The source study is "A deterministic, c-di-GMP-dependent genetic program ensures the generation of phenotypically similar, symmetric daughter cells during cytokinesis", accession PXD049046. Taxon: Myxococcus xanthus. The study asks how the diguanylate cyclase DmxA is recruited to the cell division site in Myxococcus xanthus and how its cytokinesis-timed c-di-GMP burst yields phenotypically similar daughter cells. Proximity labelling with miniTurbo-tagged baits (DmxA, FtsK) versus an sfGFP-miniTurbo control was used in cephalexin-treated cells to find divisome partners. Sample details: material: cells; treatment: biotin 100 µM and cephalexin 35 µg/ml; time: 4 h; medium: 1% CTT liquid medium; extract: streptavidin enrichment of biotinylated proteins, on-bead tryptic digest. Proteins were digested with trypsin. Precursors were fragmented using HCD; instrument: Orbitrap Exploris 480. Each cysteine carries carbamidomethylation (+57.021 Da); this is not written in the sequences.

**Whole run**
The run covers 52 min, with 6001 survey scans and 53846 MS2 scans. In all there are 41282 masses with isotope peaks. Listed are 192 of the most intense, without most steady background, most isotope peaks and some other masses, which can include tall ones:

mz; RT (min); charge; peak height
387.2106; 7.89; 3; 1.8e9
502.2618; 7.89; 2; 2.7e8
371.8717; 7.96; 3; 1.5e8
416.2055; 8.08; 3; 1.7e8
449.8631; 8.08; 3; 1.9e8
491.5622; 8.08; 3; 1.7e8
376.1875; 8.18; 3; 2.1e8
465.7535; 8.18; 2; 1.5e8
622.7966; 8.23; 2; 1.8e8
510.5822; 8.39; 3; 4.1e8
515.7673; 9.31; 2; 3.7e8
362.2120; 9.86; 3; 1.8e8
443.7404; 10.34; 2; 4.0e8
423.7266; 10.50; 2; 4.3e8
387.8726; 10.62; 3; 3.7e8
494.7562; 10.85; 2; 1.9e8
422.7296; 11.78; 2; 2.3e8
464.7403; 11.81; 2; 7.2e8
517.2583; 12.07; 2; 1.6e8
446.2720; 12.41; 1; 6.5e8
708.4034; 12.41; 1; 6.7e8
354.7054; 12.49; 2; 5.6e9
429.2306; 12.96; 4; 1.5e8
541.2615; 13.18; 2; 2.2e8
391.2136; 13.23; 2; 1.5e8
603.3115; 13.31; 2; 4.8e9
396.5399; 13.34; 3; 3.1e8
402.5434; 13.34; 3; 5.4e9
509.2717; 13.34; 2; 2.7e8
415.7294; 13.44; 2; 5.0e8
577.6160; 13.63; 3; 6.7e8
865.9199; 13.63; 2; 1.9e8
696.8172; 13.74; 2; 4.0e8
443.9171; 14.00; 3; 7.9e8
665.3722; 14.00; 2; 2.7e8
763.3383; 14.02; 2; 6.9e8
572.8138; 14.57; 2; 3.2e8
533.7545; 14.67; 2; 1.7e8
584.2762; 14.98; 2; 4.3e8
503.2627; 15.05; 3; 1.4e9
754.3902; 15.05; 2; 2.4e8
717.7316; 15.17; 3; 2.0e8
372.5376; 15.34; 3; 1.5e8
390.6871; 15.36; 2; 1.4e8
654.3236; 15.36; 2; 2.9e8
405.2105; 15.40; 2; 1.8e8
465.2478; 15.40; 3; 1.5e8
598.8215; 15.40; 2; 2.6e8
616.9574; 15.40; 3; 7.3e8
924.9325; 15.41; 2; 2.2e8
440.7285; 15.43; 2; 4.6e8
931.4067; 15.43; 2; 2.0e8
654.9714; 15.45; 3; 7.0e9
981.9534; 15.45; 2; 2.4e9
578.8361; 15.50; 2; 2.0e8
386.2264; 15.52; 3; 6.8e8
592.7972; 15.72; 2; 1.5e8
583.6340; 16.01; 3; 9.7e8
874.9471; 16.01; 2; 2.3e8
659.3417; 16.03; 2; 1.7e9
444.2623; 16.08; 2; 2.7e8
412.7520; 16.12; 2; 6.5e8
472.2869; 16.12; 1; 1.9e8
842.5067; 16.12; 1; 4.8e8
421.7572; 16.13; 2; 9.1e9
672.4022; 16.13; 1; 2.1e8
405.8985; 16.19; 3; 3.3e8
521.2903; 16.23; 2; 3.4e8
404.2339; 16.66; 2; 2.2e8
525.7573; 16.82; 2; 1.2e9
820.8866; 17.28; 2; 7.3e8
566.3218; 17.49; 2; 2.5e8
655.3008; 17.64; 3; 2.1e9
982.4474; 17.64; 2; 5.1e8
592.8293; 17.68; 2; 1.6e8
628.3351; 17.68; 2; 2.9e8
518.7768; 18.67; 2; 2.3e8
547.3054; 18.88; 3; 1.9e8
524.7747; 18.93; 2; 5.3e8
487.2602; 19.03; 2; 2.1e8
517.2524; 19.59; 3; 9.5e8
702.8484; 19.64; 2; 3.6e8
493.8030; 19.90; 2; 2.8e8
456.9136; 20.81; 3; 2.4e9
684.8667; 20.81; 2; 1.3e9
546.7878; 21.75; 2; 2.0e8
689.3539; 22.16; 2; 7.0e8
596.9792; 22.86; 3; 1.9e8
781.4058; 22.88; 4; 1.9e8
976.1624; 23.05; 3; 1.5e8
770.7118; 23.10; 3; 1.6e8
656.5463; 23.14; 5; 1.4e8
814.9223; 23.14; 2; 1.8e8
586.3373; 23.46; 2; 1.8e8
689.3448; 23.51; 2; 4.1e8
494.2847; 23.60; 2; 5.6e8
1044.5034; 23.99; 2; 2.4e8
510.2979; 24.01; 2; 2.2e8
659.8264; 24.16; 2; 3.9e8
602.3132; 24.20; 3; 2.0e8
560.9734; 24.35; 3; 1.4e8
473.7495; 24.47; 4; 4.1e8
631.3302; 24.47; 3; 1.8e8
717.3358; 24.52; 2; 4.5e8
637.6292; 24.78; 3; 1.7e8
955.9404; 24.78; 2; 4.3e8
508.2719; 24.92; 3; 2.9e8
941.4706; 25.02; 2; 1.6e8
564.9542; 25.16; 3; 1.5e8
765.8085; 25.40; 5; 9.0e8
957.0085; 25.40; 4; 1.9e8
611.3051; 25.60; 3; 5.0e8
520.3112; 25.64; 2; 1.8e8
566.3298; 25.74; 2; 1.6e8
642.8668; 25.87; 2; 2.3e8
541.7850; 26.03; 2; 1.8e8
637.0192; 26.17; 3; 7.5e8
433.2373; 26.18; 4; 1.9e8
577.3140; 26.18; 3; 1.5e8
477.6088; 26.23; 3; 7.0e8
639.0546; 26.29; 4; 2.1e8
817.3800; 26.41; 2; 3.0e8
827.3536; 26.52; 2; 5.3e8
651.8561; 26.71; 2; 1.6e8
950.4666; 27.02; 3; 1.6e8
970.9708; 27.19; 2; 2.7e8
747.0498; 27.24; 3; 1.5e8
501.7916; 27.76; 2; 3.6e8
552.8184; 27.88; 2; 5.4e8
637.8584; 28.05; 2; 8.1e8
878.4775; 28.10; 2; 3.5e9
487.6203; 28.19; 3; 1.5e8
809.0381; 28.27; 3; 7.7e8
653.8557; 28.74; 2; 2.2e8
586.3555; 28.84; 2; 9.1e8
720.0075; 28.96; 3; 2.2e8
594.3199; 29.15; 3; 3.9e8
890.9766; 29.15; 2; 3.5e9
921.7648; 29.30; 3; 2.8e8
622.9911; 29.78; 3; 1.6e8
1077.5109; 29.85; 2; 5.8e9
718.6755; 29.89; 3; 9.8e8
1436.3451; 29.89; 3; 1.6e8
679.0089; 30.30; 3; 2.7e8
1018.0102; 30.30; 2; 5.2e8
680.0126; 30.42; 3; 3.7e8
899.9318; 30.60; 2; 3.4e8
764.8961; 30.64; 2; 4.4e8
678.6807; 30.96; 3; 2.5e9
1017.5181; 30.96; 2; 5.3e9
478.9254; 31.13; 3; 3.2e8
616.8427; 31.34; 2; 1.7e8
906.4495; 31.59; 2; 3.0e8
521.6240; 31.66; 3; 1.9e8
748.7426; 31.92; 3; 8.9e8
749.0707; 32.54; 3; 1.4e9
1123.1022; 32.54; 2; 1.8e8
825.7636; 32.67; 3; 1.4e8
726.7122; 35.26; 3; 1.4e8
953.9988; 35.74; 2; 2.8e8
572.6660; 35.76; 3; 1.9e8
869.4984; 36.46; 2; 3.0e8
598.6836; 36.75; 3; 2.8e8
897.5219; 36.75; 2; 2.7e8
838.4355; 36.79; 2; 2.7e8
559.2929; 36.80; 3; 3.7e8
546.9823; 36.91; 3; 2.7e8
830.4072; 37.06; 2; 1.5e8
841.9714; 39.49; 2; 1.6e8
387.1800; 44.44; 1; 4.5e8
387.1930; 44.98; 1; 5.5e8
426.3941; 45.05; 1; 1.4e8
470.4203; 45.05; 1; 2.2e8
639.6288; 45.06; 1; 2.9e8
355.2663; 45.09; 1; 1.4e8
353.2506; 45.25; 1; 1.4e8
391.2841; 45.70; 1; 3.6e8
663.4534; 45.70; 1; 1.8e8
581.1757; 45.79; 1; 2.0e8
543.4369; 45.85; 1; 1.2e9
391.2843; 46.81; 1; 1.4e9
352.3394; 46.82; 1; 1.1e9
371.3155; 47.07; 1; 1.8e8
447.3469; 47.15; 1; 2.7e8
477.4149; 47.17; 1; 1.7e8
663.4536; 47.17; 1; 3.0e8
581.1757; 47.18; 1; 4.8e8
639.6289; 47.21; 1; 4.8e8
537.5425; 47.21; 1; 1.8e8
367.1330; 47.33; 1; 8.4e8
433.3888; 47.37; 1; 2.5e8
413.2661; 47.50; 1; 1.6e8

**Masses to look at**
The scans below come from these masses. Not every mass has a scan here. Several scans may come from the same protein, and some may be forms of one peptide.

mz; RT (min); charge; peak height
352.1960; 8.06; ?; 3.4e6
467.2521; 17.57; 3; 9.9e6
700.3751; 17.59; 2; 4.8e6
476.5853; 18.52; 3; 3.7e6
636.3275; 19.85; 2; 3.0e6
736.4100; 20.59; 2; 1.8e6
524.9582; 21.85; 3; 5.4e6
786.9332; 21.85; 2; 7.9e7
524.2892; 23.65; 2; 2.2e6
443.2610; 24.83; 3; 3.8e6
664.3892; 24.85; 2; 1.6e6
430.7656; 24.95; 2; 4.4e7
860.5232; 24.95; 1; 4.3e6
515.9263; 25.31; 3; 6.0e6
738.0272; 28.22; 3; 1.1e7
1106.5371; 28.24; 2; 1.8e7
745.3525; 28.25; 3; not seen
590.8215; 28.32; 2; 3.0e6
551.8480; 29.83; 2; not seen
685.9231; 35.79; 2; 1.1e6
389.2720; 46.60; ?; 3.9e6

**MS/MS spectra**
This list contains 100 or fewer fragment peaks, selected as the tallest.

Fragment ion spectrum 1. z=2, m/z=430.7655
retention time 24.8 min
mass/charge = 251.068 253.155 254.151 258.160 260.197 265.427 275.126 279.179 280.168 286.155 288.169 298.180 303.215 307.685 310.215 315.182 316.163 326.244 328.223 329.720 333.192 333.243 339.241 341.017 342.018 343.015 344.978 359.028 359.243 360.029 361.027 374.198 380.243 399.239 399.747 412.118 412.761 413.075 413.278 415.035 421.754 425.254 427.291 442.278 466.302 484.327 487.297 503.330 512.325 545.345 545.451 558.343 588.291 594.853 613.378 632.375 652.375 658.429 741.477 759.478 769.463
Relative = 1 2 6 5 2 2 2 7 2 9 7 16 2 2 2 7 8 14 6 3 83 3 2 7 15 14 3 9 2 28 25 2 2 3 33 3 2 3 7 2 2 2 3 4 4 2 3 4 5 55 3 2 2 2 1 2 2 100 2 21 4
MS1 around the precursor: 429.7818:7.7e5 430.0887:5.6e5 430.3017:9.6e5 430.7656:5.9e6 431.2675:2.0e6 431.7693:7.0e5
Possible identities:
#1 TTLLVWK | 85%
Source protein: BON domain-containing protein (HNV28_29330, A0A4Y6C910)
Fragment annotation:
ion	m/z
VW-CO internal	258.160
VW internal	286.155
b3-H2O	298.180
TLL-H2O internal	310.215
y2-H2O	315.182
y2-NH3	316.163
LLV internal	326.244
TLL internal	328.223
y5++	329.720
y2	333.192
y6++	380.243
LVW internal	399.239
TLLV internal	427.291
LLVW internal	512.325
y4	545.345
y5	658.429
y6	759.478

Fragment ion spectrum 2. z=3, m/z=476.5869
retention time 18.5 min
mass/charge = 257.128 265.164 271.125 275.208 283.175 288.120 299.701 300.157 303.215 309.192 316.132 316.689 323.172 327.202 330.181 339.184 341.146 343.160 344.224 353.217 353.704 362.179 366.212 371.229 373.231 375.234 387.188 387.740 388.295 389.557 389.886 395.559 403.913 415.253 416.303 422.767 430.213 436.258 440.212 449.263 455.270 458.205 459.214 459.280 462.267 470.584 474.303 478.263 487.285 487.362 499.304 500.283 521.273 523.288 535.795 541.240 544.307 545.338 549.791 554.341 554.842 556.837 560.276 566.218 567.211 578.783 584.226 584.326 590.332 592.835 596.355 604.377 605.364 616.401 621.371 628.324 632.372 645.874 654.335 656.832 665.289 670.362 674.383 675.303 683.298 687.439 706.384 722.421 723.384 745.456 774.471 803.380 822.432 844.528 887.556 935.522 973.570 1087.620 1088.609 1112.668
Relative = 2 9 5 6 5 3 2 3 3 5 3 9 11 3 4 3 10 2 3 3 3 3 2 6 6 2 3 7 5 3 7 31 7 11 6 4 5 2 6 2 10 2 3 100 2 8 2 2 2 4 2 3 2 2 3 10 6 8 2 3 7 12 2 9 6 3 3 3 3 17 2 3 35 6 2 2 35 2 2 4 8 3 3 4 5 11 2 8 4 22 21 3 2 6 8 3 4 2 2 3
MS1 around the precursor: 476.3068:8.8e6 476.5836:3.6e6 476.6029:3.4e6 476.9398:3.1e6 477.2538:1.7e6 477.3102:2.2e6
Possible identities:
#1 QDPNEVISEIKR | 99%
Source protein: BON domain-containing protein (HNV28_29330, A0A4Y6C910)
Fragment annotation:
ion	m/z
y2	303.215
y5++	316.689
b3	341.146
NEV internal	343.160
EIK-H2O internal	353.217
EIK internal	371.229
y6++	373.231
y10+++	395.559
y3	416.303
y7++	422.767
PNEV internal	440.212
precursor-H2O+++	470.584
y8++	487.285
y9-NH3++	535.795
y9++	544.307
y4	545.338
b5-H2O	566.218
b5-NH3	567.211
b5	584.226
y10-NH3++	584.326
y10++	592.835
y5	632.372
b6-H2O	665.289
b6	683.298
y6	745.456
y7	844.528
y8	973.570
y9	1087.620
Apparently also in the isolation window: M[Oxidation]APPQISAEVLKK [z=3] - y2 275.208, b3 316.132, y4 487.362, b5 541.240, y5 616.401, y6 687.439, y7 774.471, y8 887.556, y10 1112.668

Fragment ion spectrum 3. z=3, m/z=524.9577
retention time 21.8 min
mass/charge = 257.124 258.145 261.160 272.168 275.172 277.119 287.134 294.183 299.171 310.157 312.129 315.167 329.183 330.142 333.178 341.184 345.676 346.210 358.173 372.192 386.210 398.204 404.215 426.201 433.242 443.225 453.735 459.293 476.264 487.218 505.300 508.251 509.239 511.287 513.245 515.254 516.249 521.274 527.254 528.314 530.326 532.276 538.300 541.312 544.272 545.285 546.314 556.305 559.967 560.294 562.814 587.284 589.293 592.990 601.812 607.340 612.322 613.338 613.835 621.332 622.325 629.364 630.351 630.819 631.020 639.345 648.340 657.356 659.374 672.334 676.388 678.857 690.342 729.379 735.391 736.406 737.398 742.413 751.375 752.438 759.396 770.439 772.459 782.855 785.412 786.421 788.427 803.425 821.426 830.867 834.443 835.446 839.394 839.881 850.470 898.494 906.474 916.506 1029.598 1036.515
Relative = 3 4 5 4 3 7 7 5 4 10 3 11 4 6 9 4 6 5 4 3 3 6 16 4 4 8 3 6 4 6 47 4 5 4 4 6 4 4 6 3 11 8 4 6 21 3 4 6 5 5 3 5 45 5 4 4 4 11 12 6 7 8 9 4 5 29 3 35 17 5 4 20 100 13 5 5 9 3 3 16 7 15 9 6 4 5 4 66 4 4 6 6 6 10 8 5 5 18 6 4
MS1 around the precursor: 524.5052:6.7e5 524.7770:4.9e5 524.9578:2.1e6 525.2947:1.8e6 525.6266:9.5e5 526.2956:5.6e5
Possible identities:
#1 TLGSGQLLITGQAEGK | 99%
Source protein: BON domain-containing protein (HNV28_29330, A0A4Y6C910)
Fragment annotation:
ion	m/z
GQA internal	257.124
LGS internal	258.145
TGQ internal	287.134
GQL internal	299.171
y3-H2O	315.167
GSGQ internal	330.142
y3	333.178
b4-H2O	341.184
y7++	345.676
TGQA internal	358.173
y4-H2O	386.210
b5-H2O	398.204
y4	404.215
y5-NH3	515.254
b6-NH3	527.254
y5	532.276
b6	544.272
y6	589.293
a7	629.364
b7-H2O	639.345
b7	657.356
y7-H2O	672.334
y7	690.342
y15++	736.406
b8-H2O	752.438
b8	770.439
y8-H2O	785.412
y8	803.425
y9-H2O	898.494
y9	916.506
y10	1029.598
Apparently also in the isolation window: EFIEALAQK [z=2] - y2 275.172, b2 277.119, y3 346.210, y4 459.293, y5 530.326, y6 659.374, y7 772.459

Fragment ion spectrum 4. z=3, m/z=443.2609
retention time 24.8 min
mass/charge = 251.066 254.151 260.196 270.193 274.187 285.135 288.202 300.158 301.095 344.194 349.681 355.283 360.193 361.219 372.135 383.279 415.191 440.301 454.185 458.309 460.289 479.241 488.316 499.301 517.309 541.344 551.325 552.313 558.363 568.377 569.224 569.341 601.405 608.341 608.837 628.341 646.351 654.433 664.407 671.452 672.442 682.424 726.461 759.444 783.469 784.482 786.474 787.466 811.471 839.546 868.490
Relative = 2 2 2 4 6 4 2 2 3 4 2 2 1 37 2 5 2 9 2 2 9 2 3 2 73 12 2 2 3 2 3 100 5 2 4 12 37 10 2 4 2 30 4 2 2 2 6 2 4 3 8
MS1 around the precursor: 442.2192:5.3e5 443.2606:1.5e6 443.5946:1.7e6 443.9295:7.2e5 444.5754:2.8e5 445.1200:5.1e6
Possible identities:
#1 RLLGEIEGVSVR | 99%
Source protein: BON domain-containing protein (HNV28_29330, A0A4Y6C910)
Fragment annotation:
ion	m/z
b2	270.193
y2	274.187
LGE internal	300.158
y3-NH3	344.194
a3	355.283
y3	361.219
b3	383.279
b4	440.301
y4	460.289
y5-H2O	499.301
y5	517.309
a5	541.344
b5-H2O	551.325
b5-NH3	552.313
b5	569.341
y6-H2O	628.341
y6	646.351
a6	654.433
b6-H2O	664.407
b6	682.424
y7	759.444
a7	783.469
b7	811.471
b8	868.490

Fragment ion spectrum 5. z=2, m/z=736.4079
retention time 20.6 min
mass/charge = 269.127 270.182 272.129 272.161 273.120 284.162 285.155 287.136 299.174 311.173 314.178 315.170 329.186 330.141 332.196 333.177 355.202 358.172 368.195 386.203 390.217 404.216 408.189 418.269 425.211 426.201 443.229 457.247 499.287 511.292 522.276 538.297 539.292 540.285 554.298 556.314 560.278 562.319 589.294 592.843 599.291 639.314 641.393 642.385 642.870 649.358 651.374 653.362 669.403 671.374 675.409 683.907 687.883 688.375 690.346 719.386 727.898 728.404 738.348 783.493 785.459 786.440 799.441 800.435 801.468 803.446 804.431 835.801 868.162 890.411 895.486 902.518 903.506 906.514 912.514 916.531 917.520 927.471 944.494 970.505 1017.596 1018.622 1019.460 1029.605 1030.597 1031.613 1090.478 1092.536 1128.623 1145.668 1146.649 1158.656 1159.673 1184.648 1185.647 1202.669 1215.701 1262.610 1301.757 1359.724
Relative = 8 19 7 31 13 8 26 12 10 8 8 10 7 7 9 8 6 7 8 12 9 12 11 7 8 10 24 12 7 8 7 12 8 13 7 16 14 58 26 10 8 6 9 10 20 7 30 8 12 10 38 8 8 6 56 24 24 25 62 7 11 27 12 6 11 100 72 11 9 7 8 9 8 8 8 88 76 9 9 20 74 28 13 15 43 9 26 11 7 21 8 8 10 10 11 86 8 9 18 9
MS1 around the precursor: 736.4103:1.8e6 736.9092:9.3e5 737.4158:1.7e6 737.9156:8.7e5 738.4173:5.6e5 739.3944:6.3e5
Relative to scan 3, this peptide measures about 101.05 Da lighter. The peaks in common include scan 3's y3, y4, y6, y7 and y10. Moved by the same mass: that scan's b6 to 443.229 (b5 here), b7 to 556.314 (b6 here), b8 to 669.403 (b7 here).
Possible identities:
#1 LGSGQLLITGQAEGK | 99%
Source protein: BON domain-containing protein (HNV28_29330, A0A4Y6C910)
Fragment annotation:
ion	m/z
b4	315.170
y3	333.177
y4-H2O	386.203
y4	404.216
b5-H2O	425.211
b5-NH3	426.201
b5	443.229
b6-H2O	538.297
b6-NH3	539.292
b6	556.314
y6	589.294
b7-H2O	651.374
b7	669.403
y7	690.346
precursor-NH3++	727.898
precursor-NH3++ iso1	728.404
y8	803.446
y9	916.531
y10	1029.605

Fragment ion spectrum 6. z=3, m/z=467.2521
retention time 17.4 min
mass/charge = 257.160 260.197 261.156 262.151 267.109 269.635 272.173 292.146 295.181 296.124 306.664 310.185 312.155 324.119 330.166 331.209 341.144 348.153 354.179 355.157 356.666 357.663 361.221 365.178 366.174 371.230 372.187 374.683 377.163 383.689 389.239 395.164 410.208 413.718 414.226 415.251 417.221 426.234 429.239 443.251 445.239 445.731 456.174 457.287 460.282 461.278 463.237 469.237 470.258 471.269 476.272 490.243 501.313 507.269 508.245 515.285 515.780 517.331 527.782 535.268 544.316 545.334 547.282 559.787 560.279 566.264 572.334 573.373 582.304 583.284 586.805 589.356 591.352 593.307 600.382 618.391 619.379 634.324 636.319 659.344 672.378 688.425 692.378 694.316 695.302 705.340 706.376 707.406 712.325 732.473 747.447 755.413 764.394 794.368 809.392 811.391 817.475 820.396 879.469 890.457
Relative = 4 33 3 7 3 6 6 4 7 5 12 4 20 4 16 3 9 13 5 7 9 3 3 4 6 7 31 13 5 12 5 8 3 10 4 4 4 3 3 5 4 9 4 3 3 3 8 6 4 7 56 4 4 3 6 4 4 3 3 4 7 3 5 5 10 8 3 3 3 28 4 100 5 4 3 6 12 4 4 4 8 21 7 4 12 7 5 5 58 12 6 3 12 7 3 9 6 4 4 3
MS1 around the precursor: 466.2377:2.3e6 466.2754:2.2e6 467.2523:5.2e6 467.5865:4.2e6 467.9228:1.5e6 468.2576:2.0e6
Possible identities:
#1 KQDPNEVISEIK | 99%
Source protein: BON domain-containing protein (HNV28_29330, A0A4Y6C910)
Fragment annotation:
ion	m/z
b2	257.160
y2	260.197
b5++	292.146
y5++	295.181
ISE-H2O internal	312.155
ISE internal	330.166
QDP internal	341.144
b6-NH3++	348.153
b3-H2O	354.179
b3-NH3	355.157
b6++	356.666
y3-H2O	371.230
b3	372.187
y3	389.239
ISEI internal	443.251
DPNE internal	456.174
b4	469.237
y4	476.272
b5-NH3	566.264
y5-NH3	572.334
b5	583.284
y5	589.356
y11++	636.319
y6	688.425
b6-H2O	694.316
b6-NH3	695.302
b6	712.325
b7-NH3	794.368
b7	811.391
y7	817.475
Apparently also in the isolation window: EHQIQLDIAM[Oxidation]QSGKPR [z=4] - b2 267.109, y2 272.173, b3 395.164, y4 457.287, y5 544.316, y6 672.378

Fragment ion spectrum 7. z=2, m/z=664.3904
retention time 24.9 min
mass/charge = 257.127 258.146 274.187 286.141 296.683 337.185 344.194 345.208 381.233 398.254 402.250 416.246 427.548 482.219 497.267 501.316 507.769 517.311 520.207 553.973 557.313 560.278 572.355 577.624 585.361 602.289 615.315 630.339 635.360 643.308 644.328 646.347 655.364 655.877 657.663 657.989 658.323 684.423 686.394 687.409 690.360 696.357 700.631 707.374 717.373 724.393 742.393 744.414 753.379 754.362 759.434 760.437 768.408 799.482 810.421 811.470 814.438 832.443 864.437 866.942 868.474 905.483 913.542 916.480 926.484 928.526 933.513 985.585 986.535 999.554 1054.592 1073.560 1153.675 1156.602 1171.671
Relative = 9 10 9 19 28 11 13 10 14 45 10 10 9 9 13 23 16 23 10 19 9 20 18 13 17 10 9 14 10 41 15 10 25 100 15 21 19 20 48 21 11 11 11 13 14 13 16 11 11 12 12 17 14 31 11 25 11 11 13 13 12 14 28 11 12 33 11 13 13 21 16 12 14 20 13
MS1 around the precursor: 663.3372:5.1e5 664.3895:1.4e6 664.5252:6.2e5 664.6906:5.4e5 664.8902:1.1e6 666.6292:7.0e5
Same neutral mass as scan 4, at another charge and at about the same time. Shared peaks include scan 4's b7, b8, y2, y5, y6 and y7.
Possible identities:
#1 RLLGEIEGVSVR | 99%
Source protein: BON domain-containing protein (HNV28_29330, A0A4Y6C910)
Fragment annotation:
ion	m/z
y2	274.187
y3-NH3	344.194
y5	517.311
y6	646.347
precursor-NH3++	655.877
y7	759.434
b7	811.470
b8	868.474
b10	1054.592
b11	1153.675
y11	1171.671

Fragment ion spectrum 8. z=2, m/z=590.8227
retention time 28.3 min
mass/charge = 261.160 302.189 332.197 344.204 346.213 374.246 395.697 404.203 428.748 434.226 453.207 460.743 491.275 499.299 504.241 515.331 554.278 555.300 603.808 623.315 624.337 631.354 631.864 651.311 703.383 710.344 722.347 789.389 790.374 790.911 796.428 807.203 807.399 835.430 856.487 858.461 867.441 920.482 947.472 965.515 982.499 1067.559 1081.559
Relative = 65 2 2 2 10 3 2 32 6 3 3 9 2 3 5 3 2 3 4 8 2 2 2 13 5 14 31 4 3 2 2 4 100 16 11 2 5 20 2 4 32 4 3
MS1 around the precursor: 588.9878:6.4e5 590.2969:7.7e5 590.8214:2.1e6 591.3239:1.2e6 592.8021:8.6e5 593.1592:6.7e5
Possible identities:
#1 VVFIAFEEAR | 99%
Source protein: UDP-N-acetylglucosamine--N-acetylmuramyl-(pentapeptide) pyrophosphoryl-undecaprenol N-acetylglucosamine transferase (murG, Q1D0T0)
Fragment annotation:
ion	m/z
FIA internal	332.197
b3	346.213
y4	504.241
y5	651.311
y6	722.347
y7	835.430
y8	982.499
y9	1081.559

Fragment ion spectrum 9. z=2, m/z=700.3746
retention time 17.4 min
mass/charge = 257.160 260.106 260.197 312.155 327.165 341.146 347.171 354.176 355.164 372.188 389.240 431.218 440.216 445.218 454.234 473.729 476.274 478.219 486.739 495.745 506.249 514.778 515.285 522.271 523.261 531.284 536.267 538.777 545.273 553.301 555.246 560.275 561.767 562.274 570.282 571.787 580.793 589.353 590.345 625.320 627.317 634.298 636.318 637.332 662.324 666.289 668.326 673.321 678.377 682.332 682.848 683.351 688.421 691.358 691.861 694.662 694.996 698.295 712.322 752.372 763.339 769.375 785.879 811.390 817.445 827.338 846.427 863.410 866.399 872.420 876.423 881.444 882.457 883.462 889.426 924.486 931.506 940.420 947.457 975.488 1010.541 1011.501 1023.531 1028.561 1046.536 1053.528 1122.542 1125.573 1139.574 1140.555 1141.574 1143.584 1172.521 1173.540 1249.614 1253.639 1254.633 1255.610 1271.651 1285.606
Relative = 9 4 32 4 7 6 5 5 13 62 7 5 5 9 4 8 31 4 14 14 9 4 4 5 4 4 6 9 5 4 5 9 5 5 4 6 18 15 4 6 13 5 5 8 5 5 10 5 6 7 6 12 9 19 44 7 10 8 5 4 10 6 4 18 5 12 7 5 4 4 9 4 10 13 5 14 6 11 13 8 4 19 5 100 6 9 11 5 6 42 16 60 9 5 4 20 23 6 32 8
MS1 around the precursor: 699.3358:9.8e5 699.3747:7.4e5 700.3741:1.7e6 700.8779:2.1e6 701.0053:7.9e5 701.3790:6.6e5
The same neutral mass as scan 6, in a different charge state and at about the same time. The peaks in common include scan 6's b6, b7, y2, y3, y4, y5, y6 and y11++.
Possible identities:
#1 KQDPNEVISEIK | 99%
Source protein: BON domain-containing protein (HNV28_29330, A0A4Y6C910)
Fragment annotation:
ion	m/z
b2	257.160
y2	260.197
QDP internal	341.146
b3-H2O	354.176
b3-NH3	355.164
b3	372.188
y3	389.240
b8-NH3++	454.234
y4	476.274
b9++	506.249
y9++	514.778
b10-H2O++	561.767
b10-NH3++	562.274
y5	589.353
b11++	627.317
y11++	636.318
y6	688.421
precursor-H2O++	691.358
precursor-NH3++	691.861
b6	712.322
b7	811.390
b8	924.486
y8	931.506
y9-H2O	1010.541
b9	1011.501
y9	1028.561
b10-H2O	1122.542
y10-H2O	1125.573
b10	1140.555
y10	1143.584
b11	1253.639
y11-NH3	1254.633
y11	1271.651

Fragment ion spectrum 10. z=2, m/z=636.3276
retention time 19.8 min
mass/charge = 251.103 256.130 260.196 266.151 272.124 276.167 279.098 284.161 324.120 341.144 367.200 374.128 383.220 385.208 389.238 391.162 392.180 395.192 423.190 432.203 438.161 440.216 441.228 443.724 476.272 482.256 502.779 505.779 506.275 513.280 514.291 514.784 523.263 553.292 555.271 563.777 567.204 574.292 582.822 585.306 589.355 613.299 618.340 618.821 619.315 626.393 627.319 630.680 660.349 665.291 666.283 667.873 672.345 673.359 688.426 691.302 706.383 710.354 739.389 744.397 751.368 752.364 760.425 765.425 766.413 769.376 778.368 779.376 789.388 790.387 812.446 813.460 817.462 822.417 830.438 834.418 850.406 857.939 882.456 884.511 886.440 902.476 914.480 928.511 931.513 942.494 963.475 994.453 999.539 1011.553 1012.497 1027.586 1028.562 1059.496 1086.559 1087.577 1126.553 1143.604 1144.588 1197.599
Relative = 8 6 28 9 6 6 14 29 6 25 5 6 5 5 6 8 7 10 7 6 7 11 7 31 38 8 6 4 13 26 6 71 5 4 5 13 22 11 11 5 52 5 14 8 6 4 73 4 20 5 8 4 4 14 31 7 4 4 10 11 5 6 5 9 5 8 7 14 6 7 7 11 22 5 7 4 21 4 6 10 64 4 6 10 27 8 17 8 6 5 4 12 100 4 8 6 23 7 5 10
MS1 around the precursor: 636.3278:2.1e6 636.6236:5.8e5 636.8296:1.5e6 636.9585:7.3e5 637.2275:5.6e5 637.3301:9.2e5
Against scan 6, this peptide measures about 128.09 Da lighter. Shared peaks include that scan's y2, y3, y4, y5, y6 and y7. Moved by the same mass: that scan's b4 to 341.144 (b3 here).
Possible identities:
#1 QDPNEVISEIK | 99%
Source protein: BON domain-containing protein (HNV28_29330, A0A4Y6C910)
Fragment annotation:
ion	m/z
y2	260.196
b3-NH3	324.120
b3	341.144
y3	389.238
b4-NH3	438.161
PNEV internal	440.216
y4	476.272
y9-H2O++	505.779
y9-NH3++	506.275
y9++	514.784
y10-NH3++	563.777
b5-NH3	567.204
y5	589.355
precursor-H2O++	627.319
b6-H2O	665.291
b6-NH3	666.283
y6	688.426
b7-H2O	778.368
y7	817.462
y8-NH3	914.480
y8	931.513
b9-H2O	994.453
y9	1028.562
y10-NH3	1126.553
y10	1143.604

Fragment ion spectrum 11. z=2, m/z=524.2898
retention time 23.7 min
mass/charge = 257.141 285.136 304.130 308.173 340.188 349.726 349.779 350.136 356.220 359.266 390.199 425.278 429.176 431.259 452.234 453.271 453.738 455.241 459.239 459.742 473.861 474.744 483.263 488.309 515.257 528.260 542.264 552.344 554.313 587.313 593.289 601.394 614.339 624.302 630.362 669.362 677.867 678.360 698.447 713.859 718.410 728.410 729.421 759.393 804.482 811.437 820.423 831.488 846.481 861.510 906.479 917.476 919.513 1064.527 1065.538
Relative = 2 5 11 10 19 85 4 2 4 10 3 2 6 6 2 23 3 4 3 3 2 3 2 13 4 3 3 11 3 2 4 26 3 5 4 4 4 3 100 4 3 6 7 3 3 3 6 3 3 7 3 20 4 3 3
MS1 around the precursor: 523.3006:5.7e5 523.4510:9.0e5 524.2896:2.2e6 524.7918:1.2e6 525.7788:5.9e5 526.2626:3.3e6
Possible identities:
#1 EGYPLELVK | 99%
Source protein: UDP-N-acetylglucosamine--N-acetylmuramyl-(pentapeptide) pyrophosphoryl-undecaprenol N-acetylglucosamine transferase (murG, Q1D0T0)
Fragment annotation:
ion	m/z
PLE internal	340.188
y6++	349.726
b3	350.136
LEL internal	356.220
y3	359.266
b4-H2O	429.176
y7++	431.259
PLEL internal	453.271
y4	488.309
b5-H2O	542.264
PLELV internal	552.344
y5	601.394
y6	698.447
y7	861.510

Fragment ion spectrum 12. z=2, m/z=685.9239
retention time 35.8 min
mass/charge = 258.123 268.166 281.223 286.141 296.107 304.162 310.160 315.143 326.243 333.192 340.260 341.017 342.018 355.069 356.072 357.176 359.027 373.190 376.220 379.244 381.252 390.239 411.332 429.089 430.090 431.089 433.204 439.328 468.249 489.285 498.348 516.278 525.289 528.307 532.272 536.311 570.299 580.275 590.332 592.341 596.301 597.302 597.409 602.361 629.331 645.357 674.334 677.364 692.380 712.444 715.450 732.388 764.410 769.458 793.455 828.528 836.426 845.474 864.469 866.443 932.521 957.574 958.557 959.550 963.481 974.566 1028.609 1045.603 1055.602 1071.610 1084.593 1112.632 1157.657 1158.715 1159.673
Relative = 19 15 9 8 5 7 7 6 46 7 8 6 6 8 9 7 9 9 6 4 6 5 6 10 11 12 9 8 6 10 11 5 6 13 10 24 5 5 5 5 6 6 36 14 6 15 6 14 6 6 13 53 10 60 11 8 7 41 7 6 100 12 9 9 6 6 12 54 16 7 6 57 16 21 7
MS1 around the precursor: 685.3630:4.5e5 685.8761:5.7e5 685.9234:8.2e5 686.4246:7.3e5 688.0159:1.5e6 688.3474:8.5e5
Possible identities:
#1 VLILYGDVPLLR | 99%
Source protein: Bifunctional protein GlmU (glmU, Q1DCI1)
Fragment annotation:
ion	m/z
b3	326.243
LIL internal	340.260
ILY internal	390.239
a4	411.332
b4	439.328
y5	597.409
y6	712.444
y7	769.458
y8	932.521
y9	1045.603
Apparently also in the isolation window: AWGPILSLVEER [z=2] - b2 258.123, y2 304.162, b3 315.143, y3 433.204, y4 532.272, y5 645.357, y6 732.388, y7 845.474, y8 958.557, y10 1112.632

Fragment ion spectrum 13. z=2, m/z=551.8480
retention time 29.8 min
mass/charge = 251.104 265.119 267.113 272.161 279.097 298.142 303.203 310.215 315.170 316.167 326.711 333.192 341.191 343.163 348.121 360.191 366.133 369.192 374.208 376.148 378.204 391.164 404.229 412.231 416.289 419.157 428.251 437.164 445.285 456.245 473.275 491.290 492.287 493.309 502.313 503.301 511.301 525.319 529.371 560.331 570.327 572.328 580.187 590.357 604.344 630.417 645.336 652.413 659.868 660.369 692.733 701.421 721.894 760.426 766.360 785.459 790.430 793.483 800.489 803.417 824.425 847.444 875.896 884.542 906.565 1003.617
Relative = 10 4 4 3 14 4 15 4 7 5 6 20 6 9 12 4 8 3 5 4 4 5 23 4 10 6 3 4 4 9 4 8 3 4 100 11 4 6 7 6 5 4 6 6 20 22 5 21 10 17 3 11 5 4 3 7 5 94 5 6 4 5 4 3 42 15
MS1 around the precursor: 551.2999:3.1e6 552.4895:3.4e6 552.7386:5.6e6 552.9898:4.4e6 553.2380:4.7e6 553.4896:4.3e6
Possible identities:
#1 VPIYTILVGK | 99%
Source protein: VWA domain-containing protein (HNV28_35770, A0A4Y6CFG3)
Fragment annotation:
ion	m/z
YT internal	265.119
y3	303.203
b3	310.215
IYT-H2O internal	360.191
PIY internal	374.208
IYT internal	378.204
y4	416.289
a4	445.285
b4	473.275
IYTI internal	491.290
y9-H2O++	493.309
y9++	502.313
y5	529.371
y6	630.417
PIYTIL internal	701.421
y7	793.483
b7	800.489
y8	906.565
y9	1003.617
Apparently also in the isolation window: AGDVIVEAGAPAEHVFLLAHGK [z=4] - y3 341.191, b4 343.163, y4 412.231, b5 456.245, y5 525.319, y8 884.542

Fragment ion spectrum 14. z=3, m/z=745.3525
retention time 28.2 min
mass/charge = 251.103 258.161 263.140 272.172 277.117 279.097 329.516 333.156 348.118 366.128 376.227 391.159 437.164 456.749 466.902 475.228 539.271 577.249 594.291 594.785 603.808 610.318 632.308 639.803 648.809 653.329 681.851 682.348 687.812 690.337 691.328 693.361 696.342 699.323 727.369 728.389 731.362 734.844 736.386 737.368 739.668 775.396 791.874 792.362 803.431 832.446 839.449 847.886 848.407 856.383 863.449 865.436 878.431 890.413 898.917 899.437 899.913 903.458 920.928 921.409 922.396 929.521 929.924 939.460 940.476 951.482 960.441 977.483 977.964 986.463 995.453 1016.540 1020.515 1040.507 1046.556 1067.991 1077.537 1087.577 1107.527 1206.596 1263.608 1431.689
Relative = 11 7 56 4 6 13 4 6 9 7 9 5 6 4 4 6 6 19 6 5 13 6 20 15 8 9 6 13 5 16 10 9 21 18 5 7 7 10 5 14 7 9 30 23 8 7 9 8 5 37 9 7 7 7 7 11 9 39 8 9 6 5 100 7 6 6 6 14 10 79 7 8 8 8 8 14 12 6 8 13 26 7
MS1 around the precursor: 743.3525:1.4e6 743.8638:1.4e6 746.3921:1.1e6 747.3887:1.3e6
Possible identities:
#1 VYIFENATSPTGELLCNQR, carrying a sodium ion in place of a proton (+21.982 Da) at an undetermined site | 90%
Source protein: GAF domain protein (MXAN_2370, Q1D9T3)
Fragment annotation:
ion	m/z
b2	263.140
FE internal	277.117
b3	376.227
FEN internal	391.159
y4	577.249
y11-H2O++	639.803
y11++	648.809
y5	690.337
y12++	699.323
y13++	734.844
precursor-NH3+++	739.668
y14++	791.874
y6	803.431
y15-NH3++	847.886
y15++	856.383
y16-H2O++	920.928
y16-NH3++	921.409
y16++	929.924
y17-NH3++	977.964
y17++	986.463
y18++	1067.991
b12-NH3	1263.608

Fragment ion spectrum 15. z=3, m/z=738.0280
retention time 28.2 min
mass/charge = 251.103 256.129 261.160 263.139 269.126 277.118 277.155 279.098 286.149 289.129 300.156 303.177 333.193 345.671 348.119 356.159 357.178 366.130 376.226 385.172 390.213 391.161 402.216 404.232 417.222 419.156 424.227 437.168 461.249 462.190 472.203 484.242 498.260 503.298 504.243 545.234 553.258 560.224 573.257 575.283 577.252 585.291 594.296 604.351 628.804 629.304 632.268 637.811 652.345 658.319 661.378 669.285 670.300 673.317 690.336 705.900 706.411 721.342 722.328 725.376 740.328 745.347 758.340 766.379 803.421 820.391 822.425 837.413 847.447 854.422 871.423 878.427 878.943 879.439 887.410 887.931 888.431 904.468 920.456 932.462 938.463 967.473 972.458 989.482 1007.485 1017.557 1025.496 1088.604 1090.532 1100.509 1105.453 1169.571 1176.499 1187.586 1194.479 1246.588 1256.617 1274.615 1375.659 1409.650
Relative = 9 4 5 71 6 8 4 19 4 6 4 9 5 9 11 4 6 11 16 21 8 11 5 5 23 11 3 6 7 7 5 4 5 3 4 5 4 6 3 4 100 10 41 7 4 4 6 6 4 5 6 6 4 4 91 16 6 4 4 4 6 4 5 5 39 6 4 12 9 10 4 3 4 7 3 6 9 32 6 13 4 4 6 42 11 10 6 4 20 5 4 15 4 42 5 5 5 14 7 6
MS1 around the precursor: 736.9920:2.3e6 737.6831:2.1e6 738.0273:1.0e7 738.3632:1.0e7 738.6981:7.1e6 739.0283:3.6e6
Against scan 14, the neutral mass is about 21.97 Da lighter. Shared peaks include that scan's b2, b3, y4, y5 and y6. Moved by the same mass, divided by the ion's charge: scan 14's y11++ to 637.811.
Possible identities:
#1 VYIFENATSPTGELLCNQR | 99%
Source protein: GAF domain protein (MXAN_2370, Q1D9T3)
Fragment annotation:
ion	m/z
PTG internal	256.129
IF internal	261.160
b2	263.139
FE internal	277.118
YI internal	277.155
y2-NH3	286.149
y4++	289.129
GEL internal	300.156
y2	303.177
y5++	345.671
ATSP internal	357.178
b3	376.226
PTGE internal	385.172
FEN internal	391.161
y6++	402.216
y3	417.222
YIF internal	424.227
PTGEL internal	498.260
IFEN internal	504.243
y4-NH3	560.224
y4	577.252
y10-H2O++	585.291
y10++	594.296
y11-H2O++	628.804
y11-NH3++	629.304
y11++	637.811
y5-NH3	673.317
y5	690.336
b6	766.379
y6	803.421
b7-NH3	820.391
b7	837.413
b8-H2O	920.456
y7	932.462
b8	938.463
y8-NH3	972.458
y8	989.482
b9-H2O	1007.485
b9	1025.496
y9	1090.532
y10-H2O	1169.571
y10	1187.586
y11-H2O	1256.617
y11	1274.615
y12	1375.659
b13	1409.650

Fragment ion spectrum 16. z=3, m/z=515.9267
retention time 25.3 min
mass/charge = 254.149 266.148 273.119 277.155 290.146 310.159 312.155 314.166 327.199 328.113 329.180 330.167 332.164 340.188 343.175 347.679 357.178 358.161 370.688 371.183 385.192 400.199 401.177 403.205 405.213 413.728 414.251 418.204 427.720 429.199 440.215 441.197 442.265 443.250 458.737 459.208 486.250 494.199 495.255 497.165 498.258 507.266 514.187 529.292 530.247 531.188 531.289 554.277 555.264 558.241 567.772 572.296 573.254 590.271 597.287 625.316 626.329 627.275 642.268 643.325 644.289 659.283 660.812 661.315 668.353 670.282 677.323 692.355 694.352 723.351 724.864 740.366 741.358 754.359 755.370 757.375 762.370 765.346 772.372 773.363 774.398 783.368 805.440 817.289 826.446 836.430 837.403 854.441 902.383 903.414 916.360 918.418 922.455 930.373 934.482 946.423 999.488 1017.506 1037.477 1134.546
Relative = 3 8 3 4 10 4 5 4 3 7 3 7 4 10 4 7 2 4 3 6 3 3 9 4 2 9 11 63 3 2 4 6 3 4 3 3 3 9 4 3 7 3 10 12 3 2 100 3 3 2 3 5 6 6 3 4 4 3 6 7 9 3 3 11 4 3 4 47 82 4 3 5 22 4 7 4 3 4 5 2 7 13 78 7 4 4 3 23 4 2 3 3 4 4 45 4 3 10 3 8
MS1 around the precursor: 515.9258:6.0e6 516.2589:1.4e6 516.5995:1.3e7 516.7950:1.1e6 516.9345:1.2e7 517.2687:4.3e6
Possible identities: unknown

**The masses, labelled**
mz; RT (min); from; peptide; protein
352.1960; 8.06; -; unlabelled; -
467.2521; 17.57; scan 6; KQDPNEVISEIK; BON domain-containing protein (A0A4Y6C910)
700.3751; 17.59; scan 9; KQDPNEVISEIK; BON domain-containing protein (A0A4Y6C910)
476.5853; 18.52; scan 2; QDPNEVISEIKR; BON domain-containing protein (A0A4Y6C910)
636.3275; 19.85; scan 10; QDPNEVISEIK; BON domain-containing protein (A0A4Y6C910)
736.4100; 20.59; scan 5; LGSGQLLITGQAEGK; BON domain-containing protein (A0A4Y6C910)
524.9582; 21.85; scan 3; TLGSGQLLITGQAEGK; BON domain-containing protein (A0A4Y6C910)
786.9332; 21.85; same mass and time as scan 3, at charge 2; TLGSGQLLITGQAEGK; BON domain-containing protein (A0A4Y6C910)
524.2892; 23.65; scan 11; EGYPLELVK; murG
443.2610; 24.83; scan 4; RLLGEIEGVSVR; BON domain-containing protein (A0A4Y6C910)
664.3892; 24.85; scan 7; RLLGEIEGVSVR; BON domain-containing protein (A0A4Y6C910)
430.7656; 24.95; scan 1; TTLLVWK; BON domain-containing protein (A0A4Y6C910)
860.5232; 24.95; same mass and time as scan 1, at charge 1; TTLLVWK; BON domain-containing protein (A0A4Y6C910)
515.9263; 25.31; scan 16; unlabelled; -
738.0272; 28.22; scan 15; VYIFENATSPTGELLCNQR; GAF domain protein (Q1D9T3)
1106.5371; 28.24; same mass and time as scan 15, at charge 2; VYIFENATSPTGELLCNQR; GAF domain protein (Q1D9T3)
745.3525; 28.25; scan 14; VYIFENATSPTGELLCNQR + a sodium ion in place of a proton (+21.982 Da) (site open); GAF domain protein (Q1D9T3)
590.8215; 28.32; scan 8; VVFIAFEEAR; murG
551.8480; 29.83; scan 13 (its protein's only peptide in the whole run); VPIYTILVGK; VWA domain-containing protein (A0A4Y6CFG3) (rests on one peptide)
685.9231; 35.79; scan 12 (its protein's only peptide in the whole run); VLILYGDVPLLR; glmU (rests on one peptide)
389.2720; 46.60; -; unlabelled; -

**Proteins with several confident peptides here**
- Scans 1, 2, 3, 4, 5, 6, 7, 9 and 10: 7 peptides of BON domain-containing protein (HNV28_29330, A0A4Y6C910). These scans cover residues 61-83 and 97-120 of its 482 residues.
- Scans 8 and 11: 2 peptides of UDP-N-acetylglucosamine--N-acetylmuramyl-(pentapeptide) pyrophosphoryl-undecaprenol N-acetylglucosamine transferase (murG, Q1D0T0). These scans cover residues 51-59 and 141-150 of its 383 residues.